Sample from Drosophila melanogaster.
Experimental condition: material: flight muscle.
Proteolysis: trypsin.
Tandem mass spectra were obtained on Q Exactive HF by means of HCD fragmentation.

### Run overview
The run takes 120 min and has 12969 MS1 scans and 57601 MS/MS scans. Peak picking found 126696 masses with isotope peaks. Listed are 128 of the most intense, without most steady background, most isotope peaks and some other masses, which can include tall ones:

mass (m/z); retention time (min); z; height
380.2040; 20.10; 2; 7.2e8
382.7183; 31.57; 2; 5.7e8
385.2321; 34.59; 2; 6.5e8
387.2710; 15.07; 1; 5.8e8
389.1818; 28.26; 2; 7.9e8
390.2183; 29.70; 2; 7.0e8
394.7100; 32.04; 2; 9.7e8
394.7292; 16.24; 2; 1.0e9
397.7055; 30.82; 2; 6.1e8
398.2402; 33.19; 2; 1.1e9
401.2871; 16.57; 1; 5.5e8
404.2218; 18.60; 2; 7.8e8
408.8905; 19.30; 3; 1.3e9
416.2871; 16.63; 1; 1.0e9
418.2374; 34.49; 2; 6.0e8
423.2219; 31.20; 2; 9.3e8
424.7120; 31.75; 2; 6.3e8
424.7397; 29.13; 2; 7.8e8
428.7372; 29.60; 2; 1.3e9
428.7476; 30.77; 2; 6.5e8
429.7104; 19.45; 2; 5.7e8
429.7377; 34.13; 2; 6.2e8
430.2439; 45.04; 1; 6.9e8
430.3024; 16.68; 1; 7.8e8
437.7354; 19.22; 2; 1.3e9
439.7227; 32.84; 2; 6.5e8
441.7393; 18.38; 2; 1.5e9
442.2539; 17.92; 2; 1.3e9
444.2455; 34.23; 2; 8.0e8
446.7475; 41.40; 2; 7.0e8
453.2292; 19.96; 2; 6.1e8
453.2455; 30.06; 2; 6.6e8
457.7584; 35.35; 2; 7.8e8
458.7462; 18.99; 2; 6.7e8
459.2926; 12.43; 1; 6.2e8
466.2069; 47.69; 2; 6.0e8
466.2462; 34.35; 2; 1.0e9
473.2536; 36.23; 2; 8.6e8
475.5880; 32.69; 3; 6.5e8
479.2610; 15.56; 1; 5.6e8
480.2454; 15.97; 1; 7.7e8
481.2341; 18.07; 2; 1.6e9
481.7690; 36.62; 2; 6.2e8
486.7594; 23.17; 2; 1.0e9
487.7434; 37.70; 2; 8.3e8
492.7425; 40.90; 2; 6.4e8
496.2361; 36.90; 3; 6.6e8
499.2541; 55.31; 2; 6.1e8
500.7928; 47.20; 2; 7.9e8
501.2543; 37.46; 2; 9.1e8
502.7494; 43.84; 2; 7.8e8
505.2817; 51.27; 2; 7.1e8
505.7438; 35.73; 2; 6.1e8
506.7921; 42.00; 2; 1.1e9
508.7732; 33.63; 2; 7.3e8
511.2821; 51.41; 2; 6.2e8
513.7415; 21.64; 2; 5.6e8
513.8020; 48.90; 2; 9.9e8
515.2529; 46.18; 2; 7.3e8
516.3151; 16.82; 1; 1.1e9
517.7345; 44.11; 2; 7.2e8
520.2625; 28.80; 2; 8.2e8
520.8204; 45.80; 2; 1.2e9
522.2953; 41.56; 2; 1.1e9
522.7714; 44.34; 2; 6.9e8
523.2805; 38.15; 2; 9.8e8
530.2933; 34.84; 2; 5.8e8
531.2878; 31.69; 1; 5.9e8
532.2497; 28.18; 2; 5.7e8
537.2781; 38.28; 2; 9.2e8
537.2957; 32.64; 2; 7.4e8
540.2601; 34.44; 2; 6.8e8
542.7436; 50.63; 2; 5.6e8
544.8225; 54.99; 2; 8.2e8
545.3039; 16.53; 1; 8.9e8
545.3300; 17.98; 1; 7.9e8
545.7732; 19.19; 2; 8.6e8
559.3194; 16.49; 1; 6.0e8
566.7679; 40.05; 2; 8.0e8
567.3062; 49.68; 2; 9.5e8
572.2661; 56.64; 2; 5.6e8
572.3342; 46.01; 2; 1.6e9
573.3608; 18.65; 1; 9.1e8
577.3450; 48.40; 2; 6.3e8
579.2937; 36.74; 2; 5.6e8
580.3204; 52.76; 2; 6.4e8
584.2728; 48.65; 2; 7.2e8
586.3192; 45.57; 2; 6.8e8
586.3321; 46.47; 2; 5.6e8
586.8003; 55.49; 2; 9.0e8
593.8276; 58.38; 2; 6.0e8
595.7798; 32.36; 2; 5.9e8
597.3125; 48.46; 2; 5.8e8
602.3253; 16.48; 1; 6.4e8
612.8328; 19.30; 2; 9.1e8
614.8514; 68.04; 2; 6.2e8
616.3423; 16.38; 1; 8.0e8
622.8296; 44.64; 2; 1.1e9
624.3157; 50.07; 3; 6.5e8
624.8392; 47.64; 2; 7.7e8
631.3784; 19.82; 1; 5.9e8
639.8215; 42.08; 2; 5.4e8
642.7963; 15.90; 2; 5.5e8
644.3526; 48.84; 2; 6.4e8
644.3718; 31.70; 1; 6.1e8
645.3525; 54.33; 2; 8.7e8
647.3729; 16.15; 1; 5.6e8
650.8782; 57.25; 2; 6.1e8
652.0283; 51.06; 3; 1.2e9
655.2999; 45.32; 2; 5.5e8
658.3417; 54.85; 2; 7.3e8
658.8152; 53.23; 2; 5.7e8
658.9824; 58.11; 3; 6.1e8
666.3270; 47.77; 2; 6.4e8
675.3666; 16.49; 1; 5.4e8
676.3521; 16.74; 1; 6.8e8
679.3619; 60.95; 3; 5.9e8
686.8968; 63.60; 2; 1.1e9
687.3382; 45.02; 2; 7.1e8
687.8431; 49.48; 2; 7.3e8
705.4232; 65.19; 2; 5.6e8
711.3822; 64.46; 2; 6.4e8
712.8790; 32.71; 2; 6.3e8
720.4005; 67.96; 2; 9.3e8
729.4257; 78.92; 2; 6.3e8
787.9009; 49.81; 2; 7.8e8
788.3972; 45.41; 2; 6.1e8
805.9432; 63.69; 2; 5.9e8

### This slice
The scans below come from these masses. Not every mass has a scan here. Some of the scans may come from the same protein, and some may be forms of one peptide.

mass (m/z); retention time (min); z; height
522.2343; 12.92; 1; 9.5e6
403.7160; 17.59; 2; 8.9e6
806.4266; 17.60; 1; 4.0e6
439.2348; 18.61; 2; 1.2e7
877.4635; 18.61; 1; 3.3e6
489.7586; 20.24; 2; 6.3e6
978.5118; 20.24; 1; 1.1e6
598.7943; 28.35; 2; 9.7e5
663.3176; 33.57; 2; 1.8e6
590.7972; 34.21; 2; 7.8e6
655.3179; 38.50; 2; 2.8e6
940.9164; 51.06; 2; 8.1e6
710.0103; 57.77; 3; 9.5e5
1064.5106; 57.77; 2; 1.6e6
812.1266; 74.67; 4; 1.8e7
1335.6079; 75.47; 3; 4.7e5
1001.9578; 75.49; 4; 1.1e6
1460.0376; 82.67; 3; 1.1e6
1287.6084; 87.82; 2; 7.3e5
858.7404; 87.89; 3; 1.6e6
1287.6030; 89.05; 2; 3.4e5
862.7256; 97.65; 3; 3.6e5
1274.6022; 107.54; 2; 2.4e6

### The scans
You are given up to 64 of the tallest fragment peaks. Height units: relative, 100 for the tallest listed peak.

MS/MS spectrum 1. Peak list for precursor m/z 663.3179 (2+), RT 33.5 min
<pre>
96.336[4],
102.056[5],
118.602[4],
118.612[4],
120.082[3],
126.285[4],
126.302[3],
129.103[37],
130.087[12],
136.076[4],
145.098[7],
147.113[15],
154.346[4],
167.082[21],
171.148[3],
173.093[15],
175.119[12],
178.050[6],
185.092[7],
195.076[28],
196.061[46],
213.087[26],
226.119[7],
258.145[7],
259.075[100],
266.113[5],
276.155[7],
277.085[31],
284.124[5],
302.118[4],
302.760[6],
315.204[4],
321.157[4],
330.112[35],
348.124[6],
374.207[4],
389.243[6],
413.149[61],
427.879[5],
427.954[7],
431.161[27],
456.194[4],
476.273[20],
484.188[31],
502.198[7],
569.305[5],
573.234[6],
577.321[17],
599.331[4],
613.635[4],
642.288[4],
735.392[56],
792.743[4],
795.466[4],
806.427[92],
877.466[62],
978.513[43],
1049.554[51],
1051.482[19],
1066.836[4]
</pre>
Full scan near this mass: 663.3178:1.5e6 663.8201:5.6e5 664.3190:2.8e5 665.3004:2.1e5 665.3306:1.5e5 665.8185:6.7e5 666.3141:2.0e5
Annotation:
147.113,y1+
276.155,y2+
389.243,y3+
476.273,y4+
577.321,y5+
735.392,y7+
806.427,y8+
877.466,y9+
978.513,y10+
1049.554,y11+
277.085,b2+
348.124,b3+
129.103,y1-H2O+
130.087,y1-NH3+
258.145,y2-H2O+
213.087,b2-CH4SO+
259.075,b2-H2O+
284.124,b3-CH4SO+
330.112,b3-H2O+
431.161,b4-H2O+
502.198,b5-H2O+
573.234,b6-H2O+
102.056,a1+
145.098,internal-AT-CO
173.093,internal-AT
Assignment: EM[Oxidation]ATAAASTSLEK [near certain, 99%]

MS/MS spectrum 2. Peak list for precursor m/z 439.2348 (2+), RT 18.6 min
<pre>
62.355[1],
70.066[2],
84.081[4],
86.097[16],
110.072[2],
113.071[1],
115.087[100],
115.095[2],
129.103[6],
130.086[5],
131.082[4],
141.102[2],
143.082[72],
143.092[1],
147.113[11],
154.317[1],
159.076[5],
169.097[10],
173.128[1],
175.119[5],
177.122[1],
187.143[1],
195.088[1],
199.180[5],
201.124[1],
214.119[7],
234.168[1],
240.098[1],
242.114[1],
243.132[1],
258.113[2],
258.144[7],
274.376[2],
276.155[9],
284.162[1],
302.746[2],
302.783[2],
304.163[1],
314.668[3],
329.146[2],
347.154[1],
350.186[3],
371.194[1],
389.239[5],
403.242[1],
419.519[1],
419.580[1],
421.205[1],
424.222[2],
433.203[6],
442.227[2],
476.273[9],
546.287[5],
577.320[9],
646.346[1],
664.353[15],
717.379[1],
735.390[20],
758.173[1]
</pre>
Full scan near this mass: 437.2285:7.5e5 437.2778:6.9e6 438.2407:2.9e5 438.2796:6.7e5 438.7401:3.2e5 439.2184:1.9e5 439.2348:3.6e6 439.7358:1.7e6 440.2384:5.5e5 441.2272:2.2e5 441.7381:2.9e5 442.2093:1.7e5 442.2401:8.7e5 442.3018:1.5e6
Compared with scan 1, this peptide measures about 448.17 Da lighter. Recurring here: scan 1's y1+, y2+, y3+, y4+, y5+ and y7+.
Annotation:
147.113,y1+
276.155,y2+
389.239,y3+
476.273,y4+
577.320,y5+
664.353,y6+
735.390,y7+
143.082,b2+
214.119,b3+
129.103,y1-H2O+
130.086,y1-NH3+
258.144,y2-H2O+
646.346,y6-H2O+
717.379,y7-H2O+
115.087,a2+
131.082,internal-AS-CO
159.076,internal-AS
173.128,internal-SL-CO
201.124,internal-SL
243.132,internal-LE
347.154,internal-ASTS
84.081,K-NH3 immonium
86.097,L/I immonium
Assignment: AAASTSLEK [near certain, 99%]

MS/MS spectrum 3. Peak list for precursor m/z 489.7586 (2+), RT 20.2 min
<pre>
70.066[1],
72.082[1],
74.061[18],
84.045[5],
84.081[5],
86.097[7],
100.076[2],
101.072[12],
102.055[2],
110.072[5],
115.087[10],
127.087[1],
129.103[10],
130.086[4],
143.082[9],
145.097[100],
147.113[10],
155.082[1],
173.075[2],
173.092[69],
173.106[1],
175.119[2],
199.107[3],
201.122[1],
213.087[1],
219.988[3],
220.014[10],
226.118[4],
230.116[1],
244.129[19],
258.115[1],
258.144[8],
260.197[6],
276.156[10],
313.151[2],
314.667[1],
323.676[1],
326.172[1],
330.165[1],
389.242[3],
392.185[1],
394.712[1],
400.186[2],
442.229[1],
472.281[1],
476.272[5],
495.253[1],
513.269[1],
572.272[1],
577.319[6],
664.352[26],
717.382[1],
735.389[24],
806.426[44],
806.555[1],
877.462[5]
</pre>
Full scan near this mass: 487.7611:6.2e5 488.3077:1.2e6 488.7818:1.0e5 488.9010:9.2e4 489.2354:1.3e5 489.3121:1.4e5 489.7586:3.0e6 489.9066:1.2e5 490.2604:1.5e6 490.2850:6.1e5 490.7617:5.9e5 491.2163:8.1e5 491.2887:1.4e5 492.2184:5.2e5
Relative to scan 2, this peptide measures about 101.05 Da heavier. Shared peaks include scan 2's y1+, y2+, y3+, y4+, y5+, y6+ and y7+. Shifted by that mass: scan 2's b2+ to 244.129 (b3+ here).
Annotation:
147.113,y1+
276.156,y2+
389.242,y3+
476.272,y4+
577.319,y5+
664.352,y6+
735.389,y7+
806.426,y8+
877.462,y9+
173.092,b2+
244.129,b3+
129.103,y1-H2O+
130.086,y1-NH3+
258.144,y2-H2O+
323.676,y6-H2O++
717.382,y7-H2O+
394.712,y8-H2O++
155.082,b2-H2O+
226.118,b3-H2O+
572.272,b7-H2O+
74.061,a1+
145.097,a2+
115.087,internal-AA-CO
143.082,internal-AA
201.122,internal-SL
230.116,internal-AAS
330.165,internal-SLE
84.045,E-H2O immonium
84.081,K-NH3 immonium
86.097,L/I immonium
102.055,E immonium
Assignment: TAAASTSLEK [near certain, 99%]

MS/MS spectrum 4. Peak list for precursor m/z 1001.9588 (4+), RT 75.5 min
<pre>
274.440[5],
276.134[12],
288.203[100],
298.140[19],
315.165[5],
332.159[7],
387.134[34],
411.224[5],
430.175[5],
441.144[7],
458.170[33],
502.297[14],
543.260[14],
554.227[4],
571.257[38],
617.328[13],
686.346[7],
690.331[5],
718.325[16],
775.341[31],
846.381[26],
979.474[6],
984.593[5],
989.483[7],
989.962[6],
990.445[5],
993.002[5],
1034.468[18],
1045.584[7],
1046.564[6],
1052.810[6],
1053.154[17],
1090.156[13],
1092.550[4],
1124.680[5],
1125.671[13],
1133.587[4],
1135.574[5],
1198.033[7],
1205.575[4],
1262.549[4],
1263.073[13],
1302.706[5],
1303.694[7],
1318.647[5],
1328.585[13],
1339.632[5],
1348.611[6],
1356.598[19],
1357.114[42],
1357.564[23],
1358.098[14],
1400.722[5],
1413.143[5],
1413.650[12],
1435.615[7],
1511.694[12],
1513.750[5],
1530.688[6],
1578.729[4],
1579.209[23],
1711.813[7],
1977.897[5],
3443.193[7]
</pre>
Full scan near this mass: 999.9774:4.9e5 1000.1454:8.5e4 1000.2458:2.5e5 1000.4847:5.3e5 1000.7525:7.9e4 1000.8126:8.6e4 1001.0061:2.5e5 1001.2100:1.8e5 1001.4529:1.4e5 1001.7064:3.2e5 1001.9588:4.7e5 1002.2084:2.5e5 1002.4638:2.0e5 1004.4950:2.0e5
Annotation:
288.203,y2+
502.297,y4+
617.328,y5+
1358.098,y23++
387.134,b3+
458.170,b4+
571.257,b5+
718.325,b6+
846.381,b7+
430.175,a4+
543.260,a5+
690.331,a6+
298.140,internal-PEA
332.159,internal-PSF
411.224,internal-PEAL
686.346,internal-PEALFQ
Assignment: C[Carbamidomethyl]PEALFQPSFLGMESC[Carbamidomethyl]GIHETVYN[Deamidated]SIMKC[Carbamidomethyl]DVDIR [toss-up, 60%]; else C[Carbamidomethyl]PEALFQPSFLGMESC[Carbamidomethyl]GIHETVYNSIMKC[Carbamidomethyl]DVDIR picked at isotope +1 [long shot, 15%]; else anything else [long shot, 25%]

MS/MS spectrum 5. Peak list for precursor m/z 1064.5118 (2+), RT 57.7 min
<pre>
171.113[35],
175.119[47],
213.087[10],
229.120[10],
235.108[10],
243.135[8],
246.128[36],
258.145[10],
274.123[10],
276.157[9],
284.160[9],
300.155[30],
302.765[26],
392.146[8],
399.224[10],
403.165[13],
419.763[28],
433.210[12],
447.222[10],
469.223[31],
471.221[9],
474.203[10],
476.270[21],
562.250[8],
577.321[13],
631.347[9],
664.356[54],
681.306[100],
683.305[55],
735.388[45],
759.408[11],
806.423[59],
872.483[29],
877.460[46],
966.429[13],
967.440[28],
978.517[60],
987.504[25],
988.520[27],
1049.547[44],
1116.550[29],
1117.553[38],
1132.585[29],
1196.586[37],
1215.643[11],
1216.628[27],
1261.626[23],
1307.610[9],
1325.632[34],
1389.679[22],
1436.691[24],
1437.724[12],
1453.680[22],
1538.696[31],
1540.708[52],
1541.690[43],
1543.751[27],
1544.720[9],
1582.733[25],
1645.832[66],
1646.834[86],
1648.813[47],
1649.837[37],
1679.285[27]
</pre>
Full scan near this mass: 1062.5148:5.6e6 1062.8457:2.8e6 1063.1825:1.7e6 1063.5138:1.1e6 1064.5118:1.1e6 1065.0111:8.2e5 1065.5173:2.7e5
Against scan 1, the neutral mass is about 802.39 Da heavier. Recurring here: scan 1's y2+, y4+, y5+, y7+, y8+, y9+, y10+ and y11+.
Annotation:
276.157,y2+
476.270,y4+
577.321,y5+
664.356,y6+
735.388,y7+
806.423,y8+
877.460,y9+
978.517,y10+
1049.547,y11+
1196.586,y12+
1325.632,y13+
1453.680,y14+
1582.733,y15+
171.113,b2+
399.224,b4+
258.145,y2-H2O+
1132.585,y12-CH4SO+
1261.626,y13-CH4SO+
1307.610,y13-H2O+
300.155,internal-ALD
392.146,internal-DFE
447.222,internal-ALDF
Assignment: VALDFEQEM[Oxidation]ATAAASTSLEK [near certain, 99%]

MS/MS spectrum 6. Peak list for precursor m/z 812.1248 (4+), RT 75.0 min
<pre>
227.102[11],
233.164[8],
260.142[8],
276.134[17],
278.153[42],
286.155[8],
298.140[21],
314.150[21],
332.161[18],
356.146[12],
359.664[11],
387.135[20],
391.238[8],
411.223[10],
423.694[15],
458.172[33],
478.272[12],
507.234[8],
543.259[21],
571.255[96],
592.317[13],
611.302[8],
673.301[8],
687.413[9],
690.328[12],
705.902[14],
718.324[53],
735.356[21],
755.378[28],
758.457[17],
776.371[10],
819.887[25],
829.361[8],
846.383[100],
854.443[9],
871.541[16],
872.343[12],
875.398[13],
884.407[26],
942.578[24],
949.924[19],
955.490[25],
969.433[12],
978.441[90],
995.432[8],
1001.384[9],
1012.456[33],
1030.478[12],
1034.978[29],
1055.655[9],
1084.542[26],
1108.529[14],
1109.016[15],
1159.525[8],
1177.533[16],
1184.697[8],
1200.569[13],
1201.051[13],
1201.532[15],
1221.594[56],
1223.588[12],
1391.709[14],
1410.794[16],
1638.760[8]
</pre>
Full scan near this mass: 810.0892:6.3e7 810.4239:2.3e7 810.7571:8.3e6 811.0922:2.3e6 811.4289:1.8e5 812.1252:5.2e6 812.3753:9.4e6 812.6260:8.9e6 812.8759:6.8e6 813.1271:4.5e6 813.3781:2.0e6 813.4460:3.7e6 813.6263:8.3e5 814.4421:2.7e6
Annotation:
278.153,y2+
391.238,y3+
478.272,y4+
592.317,y5+
755.378,y6+
854.443,y7+
955.490,y8+
1084.542,y9+
1221.594,y10+
611.302,y10++
1391.709,y12+
776.371,y13++
1638.760,y14+
819.887,y14++
884.407,y15++
949.924,y16++
978.441,y17++
1034.978,y18++
690.328,y18+++
1108.529,y19++
1200.569,y21++
387.135,b3+
458.172,b4+
571.255,b5+
718.324,b6+
846.383,b7+
1030.478,b9+
1177.533,b10+
260.142,y2-H2O+
875.398,y15-H2O++
969.433,y17-H2O++
829.361,b7-NH3+
1012.456,b9-H2O+
1159.525,b10-H2O+
543.259,a5+
227.102,internal-PE
276.134,internal-FQ
298.140,internal-PEA
314.150,internal-PSF-H2O
332.161,internal-PSF
411.223,internal-PEAL
Assignment: C[Carbamidomethyl]PEALFQPSFLGMESC[Carbamidomethyl]GIHETVYNSIMK [very likely, 95%]

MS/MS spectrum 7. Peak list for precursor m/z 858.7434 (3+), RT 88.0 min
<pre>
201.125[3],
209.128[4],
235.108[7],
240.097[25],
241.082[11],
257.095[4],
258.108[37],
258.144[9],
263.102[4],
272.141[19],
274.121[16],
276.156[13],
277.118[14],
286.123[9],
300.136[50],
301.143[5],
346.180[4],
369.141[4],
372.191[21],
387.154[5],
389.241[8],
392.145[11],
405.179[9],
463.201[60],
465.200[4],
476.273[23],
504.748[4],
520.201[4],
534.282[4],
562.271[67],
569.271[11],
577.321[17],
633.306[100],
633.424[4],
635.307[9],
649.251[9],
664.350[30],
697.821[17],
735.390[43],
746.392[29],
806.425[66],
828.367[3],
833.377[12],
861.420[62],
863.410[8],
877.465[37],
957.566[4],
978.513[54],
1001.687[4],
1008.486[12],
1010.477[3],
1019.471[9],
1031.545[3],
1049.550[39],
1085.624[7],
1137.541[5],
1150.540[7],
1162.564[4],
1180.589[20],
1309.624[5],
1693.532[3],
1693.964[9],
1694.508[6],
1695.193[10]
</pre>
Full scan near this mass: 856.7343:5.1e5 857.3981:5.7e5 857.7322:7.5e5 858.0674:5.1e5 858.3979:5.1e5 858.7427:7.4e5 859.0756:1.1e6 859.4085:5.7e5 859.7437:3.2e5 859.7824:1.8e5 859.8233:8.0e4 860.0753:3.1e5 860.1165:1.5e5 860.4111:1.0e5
Against scan 3, the neutral mass is about 1595.71 Da heavier. Recurring here: that scan's y2+, y3+, y4+, y5+, y6+, y7+, y8+ and y9+.
Annotation:
276.156,y2+
389.241,y3+
476.273,y4+
577.321,y5+
664.350,y6+
735.390,y7+
806.425,y8+
877.465,y9+
978.513,y10+
1049.550,y11+
1180.589,y12+
1309.624,y13+
300.136,b2+
463.201,b3+
562.271,b4+
633.306,b5+
746.392,b6+
861.420,b7+
1008.486,b8+
258.144,y2-H2O+
1031.545,y11-H2O+
272.141,a2+
201.125,internal-SL
235.108,internal-DF-CO
240.097,internal-EQ-H2O
258.108,internal-EQ
263.102,internal-DF
277.118,internal-FE
369.141,internal-EQE-H2O
387.154,internal-EQE
392.145,internal-DFE
405.179,internal-FEQ
Assignment: [Delta:H(2)C(2)]-LC[Carbamidomethyl]YVALDFEQEMATAAASTSLEK [very likely, 90%]

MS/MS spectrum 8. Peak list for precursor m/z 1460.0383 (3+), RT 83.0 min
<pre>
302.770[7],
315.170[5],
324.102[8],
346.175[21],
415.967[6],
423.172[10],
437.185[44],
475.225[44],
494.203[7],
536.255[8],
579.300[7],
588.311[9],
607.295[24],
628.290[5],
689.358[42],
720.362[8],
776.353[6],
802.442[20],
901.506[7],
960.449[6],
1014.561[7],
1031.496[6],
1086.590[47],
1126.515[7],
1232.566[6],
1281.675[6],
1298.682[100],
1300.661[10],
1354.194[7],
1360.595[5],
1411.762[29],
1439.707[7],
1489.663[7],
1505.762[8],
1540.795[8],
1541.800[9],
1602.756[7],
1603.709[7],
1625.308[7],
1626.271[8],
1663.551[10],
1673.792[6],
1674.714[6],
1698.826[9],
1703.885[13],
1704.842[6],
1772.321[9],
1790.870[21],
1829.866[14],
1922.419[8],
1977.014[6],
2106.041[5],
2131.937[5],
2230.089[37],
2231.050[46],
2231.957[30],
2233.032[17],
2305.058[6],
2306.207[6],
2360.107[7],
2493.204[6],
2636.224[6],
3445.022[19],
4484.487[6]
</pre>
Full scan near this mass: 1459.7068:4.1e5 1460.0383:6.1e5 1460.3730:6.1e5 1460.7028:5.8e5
Annotation:
475.225,y4+
588.311,y5+
689.358,y6+
802.442,y7+
901.506,y8+
1086.590,y10+
1298.682,y12+
1411.762,y13+
1540.795,y14+
1703.885,y15+
1790.870,y16+
1977.014,y17+
2106.041,y18+
1354.194,y25++
1505.762,y28++
1698.826,y31++
1772.321,y32++
1829.866,y33++
437.185,b3+
536.255,b4+
607.295,b5+
720.362,b6+
1625.308,y30-H2O++
579.300,a5+
315.170,internal-ATAA
324.102,internal-C[Carbamidomethyl]Y
423.172,internal-C[Carbamidomethyl]YV
1541.800,y14+ isotope
Assignment: LC[Carbamidomethyl]YVALDFEQEMATAAASTSLEK[Carboxymethyl]SYELPDGQVITIGNER [likely, 75%]; else anything else [long shot, 25%]

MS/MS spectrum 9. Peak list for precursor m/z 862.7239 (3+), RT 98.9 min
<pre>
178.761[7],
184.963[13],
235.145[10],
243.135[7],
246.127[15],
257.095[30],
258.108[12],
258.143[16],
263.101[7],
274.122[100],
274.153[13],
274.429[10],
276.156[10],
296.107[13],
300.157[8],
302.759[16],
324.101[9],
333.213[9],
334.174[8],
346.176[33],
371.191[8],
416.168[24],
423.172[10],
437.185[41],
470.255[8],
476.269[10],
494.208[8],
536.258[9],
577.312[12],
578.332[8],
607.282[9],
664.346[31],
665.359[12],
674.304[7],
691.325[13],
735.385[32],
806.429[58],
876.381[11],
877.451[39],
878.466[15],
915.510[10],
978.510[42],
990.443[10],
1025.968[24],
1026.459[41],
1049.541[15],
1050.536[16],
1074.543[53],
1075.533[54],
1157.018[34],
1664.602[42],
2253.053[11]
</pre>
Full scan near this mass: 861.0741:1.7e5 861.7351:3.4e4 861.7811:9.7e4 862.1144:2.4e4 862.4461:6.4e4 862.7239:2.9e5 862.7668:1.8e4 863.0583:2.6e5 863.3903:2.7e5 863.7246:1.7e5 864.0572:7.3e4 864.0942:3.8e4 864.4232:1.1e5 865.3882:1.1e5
Against scan 7, the neutral mass is about 11.94 Da heavier. Recurring here: that scan's y4+, y5+, y6+, y7+, y8+, y9+, y10+ and y11+.
Annotation:
276.156,y2+
476.269,y4+
577.312,y5+
664.346,y6+
735.385,y7+
806.429,y8+
877.451,y9+
978.510,y10+
1049.541,y11+
674.304,y13++
876.381,y16++
990.443,y18++
1025.968,y19++
1157.018,y21++
274.122,b2+
437.185,b3+
536.258,b4+
607.282,b5+
258.143,y2-H2O+
246.127,a2+
243.135,internal-LE
258.108,internal-EQ
263.101,internal-DF
296.107,internal-C[Carbamidomethyl]Y-CO
300.157,internal-ALD
324.101,internal-C[Carbamidomethyl]Y
334.174,internal-YVA
423.172,internal-C[Carbamidomethyl]YV
494.208,internal-C[Carbamidomethyl]YVA
1050.536,y11+ isotope
Assignment: LC[Carbamidomethyl]YVALDFEQEMATAAASTSLEK with a potassium ion in place of a proton (+37.956 Da); the site is not settled [very likely, 90%]

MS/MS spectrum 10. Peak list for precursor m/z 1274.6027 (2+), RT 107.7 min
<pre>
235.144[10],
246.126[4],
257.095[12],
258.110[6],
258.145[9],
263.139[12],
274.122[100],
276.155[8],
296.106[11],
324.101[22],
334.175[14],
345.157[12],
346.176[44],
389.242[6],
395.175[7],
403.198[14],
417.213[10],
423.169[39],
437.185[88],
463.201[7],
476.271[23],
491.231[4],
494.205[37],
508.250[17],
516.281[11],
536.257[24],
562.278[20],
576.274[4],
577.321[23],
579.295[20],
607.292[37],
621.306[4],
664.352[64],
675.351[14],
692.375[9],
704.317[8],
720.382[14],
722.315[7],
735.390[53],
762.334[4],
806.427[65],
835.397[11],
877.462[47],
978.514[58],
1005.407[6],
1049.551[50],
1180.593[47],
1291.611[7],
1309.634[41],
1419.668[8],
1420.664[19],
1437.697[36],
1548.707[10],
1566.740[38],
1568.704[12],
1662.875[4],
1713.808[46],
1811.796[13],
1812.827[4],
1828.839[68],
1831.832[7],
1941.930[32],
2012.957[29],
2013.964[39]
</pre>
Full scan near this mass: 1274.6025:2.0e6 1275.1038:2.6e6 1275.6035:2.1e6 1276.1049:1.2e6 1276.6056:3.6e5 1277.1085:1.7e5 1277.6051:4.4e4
Compared with scan 7, this peptide measures about 26.02 Da lighter. Recurring here: that scan's y6+, y7+, y8+, y9+, y10+, y11+, y12+ and y13+. Moved by the same mass: scan 7's b2+ to 274.122, b3+ to 437.185, b4+ to 536.257, b5+ to 607.292, b6+ to 720.382.
Annotation:
276.155,y2+
389.242,y3+
476.271,y4+
577.321,y5+
664.352,y6+
735.390,y7+
806.427,y8+
877.462,y9+
978.514,y10+
1049.551,y11+
1180.593,y12+
1309.634,y13+
1437.697,y14+
1566.740,y15+
1713.808,y16+
1828.839,y17+
1941.930,y18+
2012.957,y19+
274.122,b2+
437.185,b3+
536.257,b4+
607.292,b5+
720.382,b6+
835.397,b7+
258.145,y2-H2O+
516.281,y11-H2O++
1291.611,y13-H2O+
1419.668,y14-H2O+
1420.664,y14-NH3+
1548.707,y15-H2O+
1811.796,y17-NH3+
246.126,a2+
579.295,a5+
235.144,internal-YV-CO
258.110,internal-EQ
263.139,internal-YV
296.106,internal-C[Carbamidomethyl]Y-CO
324.101,internal-C[Carbamidomethyl]Y
334.175,internal-YVA
423.169,internal-C[Carbamidomethyl]YV
494.205,internal-C[Carbamidomethyl]YVA
2013.964,y19+ isotope
Assignment: LC[Carbamidomethyl]YVALDFEQEMATAAASTSLEK [near certain, 99%]

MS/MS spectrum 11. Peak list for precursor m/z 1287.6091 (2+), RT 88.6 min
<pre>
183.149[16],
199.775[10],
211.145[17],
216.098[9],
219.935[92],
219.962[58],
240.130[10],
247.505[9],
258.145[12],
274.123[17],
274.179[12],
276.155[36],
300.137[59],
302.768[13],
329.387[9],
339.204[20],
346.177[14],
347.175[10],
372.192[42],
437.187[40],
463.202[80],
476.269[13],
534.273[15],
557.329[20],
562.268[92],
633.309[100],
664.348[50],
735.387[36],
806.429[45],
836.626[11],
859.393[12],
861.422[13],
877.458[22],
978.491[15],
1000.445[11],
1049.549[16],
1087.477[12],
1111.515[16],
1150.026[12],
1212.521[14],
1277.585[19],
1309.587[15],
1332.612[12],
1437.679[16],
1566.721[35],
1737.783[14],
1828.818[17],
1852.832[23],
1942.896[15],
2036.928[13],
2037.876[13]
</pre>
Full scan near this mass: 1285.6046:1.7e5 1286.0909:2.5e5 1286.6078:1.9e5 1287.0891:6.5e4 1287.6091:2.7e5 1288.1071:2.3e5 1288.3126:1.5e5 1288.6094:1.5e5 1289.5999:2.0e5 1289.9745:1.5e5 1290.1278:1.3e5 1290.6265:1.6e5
Same neutral mass as scan 7, at another charge. The peaks in common include scan 7's y2+, y4+, y6+, y7+, y8+, y9+, y10+ and y11+.
Annotation:
276.155,y2+
476.269,y4+
664.348,y6+
735.387,y7+
806.429,y8+
877.458,y9+
978.491,y10+
1049.549,y11+
1437.679,y14+
1566.721,y15+
1828.818,y17+
300.137,b2+
463.202,b3+
562.268,b4+
633.309,b5+
861.422,b7+
258.145,y2-H2O+
534.273,a4+
Assignment: [Delta:H(2)C(2)]-LC[Carbamidomethyl]YVALDFEQEMATAAASTSLEK [very likely, 90%]

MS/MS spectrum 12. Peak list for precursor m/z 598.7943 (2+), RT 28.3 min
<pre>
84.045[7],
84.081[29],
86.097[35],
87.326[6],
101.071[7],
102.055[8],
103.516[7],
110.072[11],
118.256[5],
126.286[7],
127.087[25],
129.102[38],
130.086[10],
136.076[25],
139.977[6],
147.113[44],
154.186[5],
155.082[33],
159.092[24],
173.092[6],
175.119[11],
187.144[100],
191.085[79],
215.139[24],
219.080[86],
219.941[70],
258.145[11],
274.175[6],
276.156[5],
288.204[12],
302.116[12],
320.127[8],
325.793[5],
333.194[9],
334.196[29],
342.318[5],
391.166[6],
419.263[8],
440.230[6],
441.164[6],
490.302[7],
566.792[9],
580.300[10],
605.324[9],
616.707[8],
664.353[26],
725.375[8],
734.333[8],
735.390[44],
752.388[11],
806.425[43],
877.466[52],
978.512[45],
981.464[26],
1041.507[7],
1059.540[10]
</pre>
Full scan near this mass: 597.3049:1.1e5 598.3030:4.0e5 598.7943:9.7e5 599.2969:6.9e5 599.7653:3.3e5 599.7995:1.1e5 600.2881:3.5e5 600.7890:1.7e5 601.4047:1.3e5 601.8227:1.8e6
Relative to scan 1, the neutral mass is about 129.05 Da lighter. Recurring here: scan 1's y1+, y2+, y7+, y8+, y9+ and y10+. Moved by the same mass: that scan's b3+ to 219.080 (b2+ here).
Annotation:
147.113,y1+
276.156,y2+
664.353,y6+
735.390,y7+
806.425,y8+
877.466,y9+
978.512,y10+
219.080,b2+
320.127,b3+
391.166,b4+
129.102,y1-H2O+
130.086,y1-NH3+
258.145,y2-H2O+
155.082,b2-CH4SO+
302.116,b3-H2O+
191.085,a2+
173.092,internal-AT
84.045,E-H2O immonium
84.081,K-NH3 immonium
86.097,L/I immonium
102.055,E immonium
Assignment: M[Oxidation]ATAAASTSLEK [near certain, 99%]

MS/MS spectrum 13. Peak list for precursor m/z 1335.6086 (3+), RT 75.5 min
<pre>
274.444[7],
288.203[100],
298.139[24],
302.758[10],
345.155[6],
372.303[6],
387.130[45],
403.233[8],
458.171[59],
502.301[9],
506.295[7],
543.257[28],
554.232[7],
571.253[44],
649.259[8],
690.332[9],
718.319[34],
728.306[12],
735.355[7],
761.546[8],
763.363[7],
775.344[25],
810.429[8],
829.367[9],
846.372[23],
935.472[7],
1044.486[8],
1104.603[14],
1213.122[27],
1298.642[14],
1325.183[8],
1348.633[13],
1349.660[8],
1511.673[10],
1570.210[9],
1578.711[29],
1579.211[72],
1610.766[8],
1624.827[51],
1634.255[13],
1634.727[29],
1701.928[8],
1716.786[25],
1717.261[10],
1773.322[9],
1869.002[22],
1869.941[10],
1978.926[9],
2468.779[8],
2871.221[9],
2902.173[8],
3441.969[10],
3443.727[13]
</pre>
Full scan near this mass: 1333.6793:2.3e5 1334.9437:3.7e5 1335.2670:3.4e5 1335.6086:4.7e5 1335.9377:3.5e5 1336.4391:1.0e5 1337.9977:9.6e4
Annotation:
288.203,y2+
403.233,y3+
502.301,y4+
1717.261,y29++
387.130,b3+
458.171,b4+
571.253,b5+
718.319,b6+
846.372,b7+
1634.727,y28-H2O++
829.367,b7-NH3+
543.257,a5+
298.139,internal-PEA
Assignment: C[Carbamidomethyl]PEALFQPSFLGMESC[Carbamidomethyl]GIHETVYNSIMKC[Carbamidomethyl]DVDIR picked at isotope +1 [toss-up, 50%]; else C[Carbamidomethyl]PEALFQPSFLGMESC[Carbamidomethyl]GIHETVYN[Deamidated]SIMKC[Carbamidomethyl]DVDIR [long shot, 5%]; else anything else [toss-up, 45%]

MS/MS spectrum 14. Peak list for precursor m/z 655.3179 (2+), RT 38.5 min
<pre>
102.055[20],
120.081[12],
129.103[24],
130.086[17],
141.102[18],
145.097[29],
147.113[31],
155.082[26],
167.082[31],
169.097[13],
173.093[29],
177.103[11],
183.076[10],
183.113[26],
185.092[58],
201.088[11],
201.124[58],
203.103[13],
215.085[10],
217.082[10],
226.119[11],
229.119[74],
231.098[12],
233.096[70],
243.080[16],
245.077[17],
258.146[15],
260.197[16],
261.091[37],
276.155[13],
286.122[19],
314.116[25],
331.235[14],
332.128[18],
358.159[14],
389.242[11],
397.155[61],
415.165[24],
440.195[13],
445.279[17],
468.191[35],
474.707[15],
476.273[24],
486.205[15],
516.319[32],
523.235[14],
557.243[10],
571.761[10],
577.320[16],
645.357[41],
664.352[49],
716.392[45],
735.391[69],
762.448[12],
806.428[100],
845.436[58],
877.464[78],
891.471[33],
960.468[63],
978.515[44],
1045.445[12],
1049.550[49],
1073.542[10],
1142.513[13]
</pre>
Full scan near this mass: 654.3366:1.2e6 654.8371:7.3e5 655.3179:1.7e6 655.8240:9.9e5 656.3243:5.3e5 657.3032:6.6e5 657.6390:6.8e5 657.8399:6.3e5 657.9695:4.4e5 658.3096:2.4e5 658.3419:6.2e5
Compared with scan 1, this peptide measures about 16.00 Da lighter. The peaks in common include that scan's y3+, y4+, y5+, y7+, y8+, y9+, y10+ and y11+. Shifted by that mass: scan 1's b2+ to 261.091, b3+ to 332.128.
Annotation:
147.113,y1+
276.155,y2+
389.242,y3+
476.273,y4+
577.320,y5+
664.352,y6+
735.391,y7+
806.428,y8+
877.464,y9+
978.515,y10+
1049.550,y11+
261.091,b2+
332.128,b3+
129.103,y1-H2O+
130.086,y1-NH3+
258.146,y2-H2O+
243.080,b2-H2O+
314.116,b3-H2O+
415.165,b4-H2O+
486.205,b5-H2O+
557.243,b6-H2O+
102.055,a1+
233.096,a2+
145.097,internal-AT-CO
155.082,internal-AT-H2O
173.093,internal-AT
183.113,internal-SL-H2O
201.124,internal-SL
Assignment: EMATAAASTSLEK [near certain, 99%]

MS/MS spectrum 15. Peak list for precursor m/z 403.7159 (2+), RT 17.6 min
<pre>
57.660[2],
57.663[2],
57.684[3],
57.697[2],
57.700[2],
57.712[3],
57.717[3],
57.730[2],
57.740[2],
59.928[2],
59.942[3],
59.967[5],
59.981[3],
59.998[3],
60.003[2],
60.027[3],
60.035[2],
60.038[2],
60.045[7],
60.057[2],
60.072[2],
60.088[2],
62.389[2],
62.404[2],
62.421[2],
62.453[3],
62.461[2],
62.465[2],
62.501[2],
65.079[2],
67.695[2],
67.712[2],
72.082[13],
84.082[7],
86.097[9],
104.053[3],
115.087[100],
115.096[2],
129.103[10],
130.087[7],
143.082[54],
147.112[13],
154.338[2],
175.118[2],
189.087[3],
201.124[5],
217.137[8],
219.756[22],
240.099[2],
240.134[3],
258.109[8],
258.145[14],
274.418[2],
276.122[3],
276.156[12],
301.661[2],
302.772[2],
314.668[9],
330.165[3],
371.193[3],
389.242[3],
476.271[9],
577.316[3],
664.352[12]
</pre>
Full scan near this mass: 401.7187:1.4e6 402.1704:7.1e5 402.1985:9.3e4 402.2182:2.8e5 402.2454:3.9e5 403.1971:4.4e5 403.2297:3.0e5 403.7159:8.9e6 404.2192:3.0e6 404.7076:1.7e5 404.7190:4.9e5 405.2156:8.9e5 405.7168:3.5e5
Relative to scan 2, the neutral mass is about 71.04 Da lighter. Recurring here: scan 2's b2+, y1+, y2+, y3+, y4+, y5+ and y6+.
Annotation:
147.112,y1+
276.156,y2+
389.242,y3+
476.271,y4+
577.316,y5+
664.352,y6+
143.082,b2+
129.103,y1-H2O+
130.087,y1-NH3+
258.145,y2-H2O+
115.087,a2+
189.087,internal-ST
201.124,internal-SL
258.109,internal-STS-H2O
276.122,internal-STS
330.165,internal-SLE
60.045,S immonium
84.082,K-NH3 immonium
86.097,L/I immonium
Assignment: AASTSLEK [near certain, 99%]

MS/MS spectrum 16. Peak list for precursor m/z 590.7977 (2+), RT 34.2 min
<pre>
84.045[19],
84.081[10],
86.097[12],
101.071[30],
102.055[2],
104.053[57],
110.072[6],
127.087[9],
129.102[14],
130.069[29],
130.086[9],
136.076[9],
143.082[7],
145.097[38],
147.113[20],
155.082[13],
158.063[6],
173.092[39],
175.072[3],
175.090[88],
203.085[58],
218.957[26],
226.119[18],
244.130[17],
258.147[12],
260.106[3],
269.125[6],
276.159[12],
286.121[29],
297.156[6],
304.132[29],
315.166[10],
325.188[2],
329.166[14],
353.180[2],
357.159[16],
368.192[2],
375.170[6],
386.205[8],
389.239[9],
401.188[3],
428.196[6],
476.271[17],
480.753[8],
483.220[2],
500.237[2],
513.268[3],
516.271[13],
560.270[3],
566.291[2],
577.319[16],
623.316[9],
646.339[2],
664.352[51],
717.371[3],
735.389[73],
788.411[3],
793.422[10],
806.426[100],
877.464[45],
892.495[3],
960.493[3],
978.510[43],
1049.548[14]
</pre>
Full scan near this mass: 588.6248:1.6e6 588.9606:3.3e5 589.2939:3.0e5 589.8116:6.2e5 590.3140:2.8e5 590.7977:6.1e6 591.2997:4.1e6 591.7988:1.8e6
Compared with scan 12, this peptide measures about 15.99 Da lighter. Recurring here: scan 12's y1+, y2+, y6+, y7+, y8+, y9+ and y10+. Shifted by that mass: scan 12's b2+ to 203.085, b3+ to 304.132, b4+ to 375.170.
Annotation:
147.113,y1+
276.159,y2+
389.239,y3+
476.271,y4+
577.319,y5+
664.352,y6+
735.389,y7+
806.426,y8+
877.464,y9+
978.510,y10+
1049.548,y11+
203.085,b2+
304.132,b3+
375.170,b4+
129.102,y1-H2O+
130.086,y1-NH3+
258.147,y2-H2O+
646.339,y6-H2O+
717.371,y7-H2O+
788.411,y8-H2O+
960.493,y10-H2O+
480.753,y10-H2O++
516.271,y11-H2O++
286.121,b3-H2O+
357.159,b4-H2O+
428.196,b5-H2O+
175.090,a2+
143.082,internal-AA
145.097,internal-AT-CO
155.082,internal-AT-H2O
173.092,internal-AT
226.119,internal-ATA-H2O
244.130,internal-ATA
315.166,internal-ATAA
84.045,E-H2O immonium
84.081,K-NH3 immonium
86.097,L/I immonium
102.055,E immonium
104.053,M immonium
Assignment: MATAAASTSLEK [near certain, 99%]

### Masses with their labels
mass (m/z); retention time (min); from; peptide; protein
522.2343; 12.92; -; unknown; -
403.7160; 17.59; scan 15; AASTSLEK; Act88F (or a close relative)
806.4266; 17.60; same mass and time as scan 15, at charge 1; AASTSLEK; Act88F (or a close relative)
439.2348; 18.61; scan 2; AAASTSLEK; Act88F (or a close relative)
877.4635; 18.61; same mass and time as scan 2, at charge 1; AAASTSLEK; Act88F (or a close relative)
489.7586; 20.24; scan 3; TAAASTSLEK; Act88F (or a close relative)
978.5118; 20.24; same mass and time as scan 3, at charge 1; TAAASTSLEK; Act88F (or a close relative)
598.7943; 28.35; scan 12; M[Oxidation]ATAAASTSLEK; Act88F (or a close relative)
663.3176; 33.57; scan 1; EM[Oxidation]ATAAASTSLEK; Act88F (or a close relative)
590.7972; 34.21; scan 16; MATAAASTSLEK; Act88F (or a close relative)
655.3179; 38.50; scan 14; EMATAAASTSLEK; Act88F (or a close relative)
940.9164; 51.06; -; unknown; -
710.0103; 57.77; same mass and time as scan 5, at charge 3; VALDFEQEM[Oxidation]ATAAASTSLEK; Act88F (or a close relative)
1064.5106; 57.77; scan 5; VALDFEQEM[Oxidation]ATAAASTSLEK; Act88F (or a close relative)
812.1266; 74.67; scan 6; C[Carbamidomethyl]PEALFQPSFLGMESC[Carbamidomethyl]GIHETVYNSIMK; Act88F
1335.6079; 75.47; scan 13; C[Carbamidomethyl]PEALFQPSFLGMESC[Carbamidomethyl]GIHETVYNSIMKC[Carbamidomethyl]DVDIR picked at isotope +1 (uncertain); Act88F, if the peptide is right
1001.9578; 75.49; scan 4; C[Carbamidomethyl]PEALFQPSFLGMESC[Carbamidomethyl]GIHETVYN[Deamidated]SIMKC[Carbamidomethyl]DVDIR (uncertain); Act88F, if the peptide is right
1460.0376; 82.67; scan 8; LC[Carbamidomethyl]YVALDFEQEMATAAASTSLEK[Carboxymethyl]SYELPDGQVITIGNER (uncertain); Act88F (or a close relative), if the peptide is right
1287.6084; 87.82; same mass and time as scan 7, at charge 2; [Delta:H(2)C(2)]-LC[Carbamidomethyl]YVALDFEQEMATAAASTSLEK; Act88F (or a close relative)
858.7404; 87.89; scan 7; [Delta:H(2)C(2)]-LC[Carbamidomethyl]YVALDFEQEMATAAASTSLEK; Act88F (or a close relative)
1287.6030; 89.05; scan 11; [Delta:H(2)C(2)]-LC[Carbamidomethyl]YVALDFEQEMATAAASTSLEK; Act88F (or a close relative)
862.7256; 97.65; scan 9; LC[Carbamidomethyl]YVALDFEQEMATAAASTSLEK plus a potassium ion in place of a proton (+37.956 Da), site not determined; Act88F (or a close relative)
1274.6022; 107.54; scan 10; LC[Carbamidomethyl]YVALDFEQEMATAAASTSLEK; Act88F (or a close relative)

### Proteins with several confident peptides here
- Scans 1, 2, 3, 5, 6, 7, 9, 10, 11, 12, 14, 15 and 16: 8 peptides of Actin, indirect flight muscle (Act88F, P83967). These scans cover residues 217-239 and 258-285 of its 376 residues. 7 of the peptides could also come from a close relative. Scans 4, 8 and 13 may belong here too.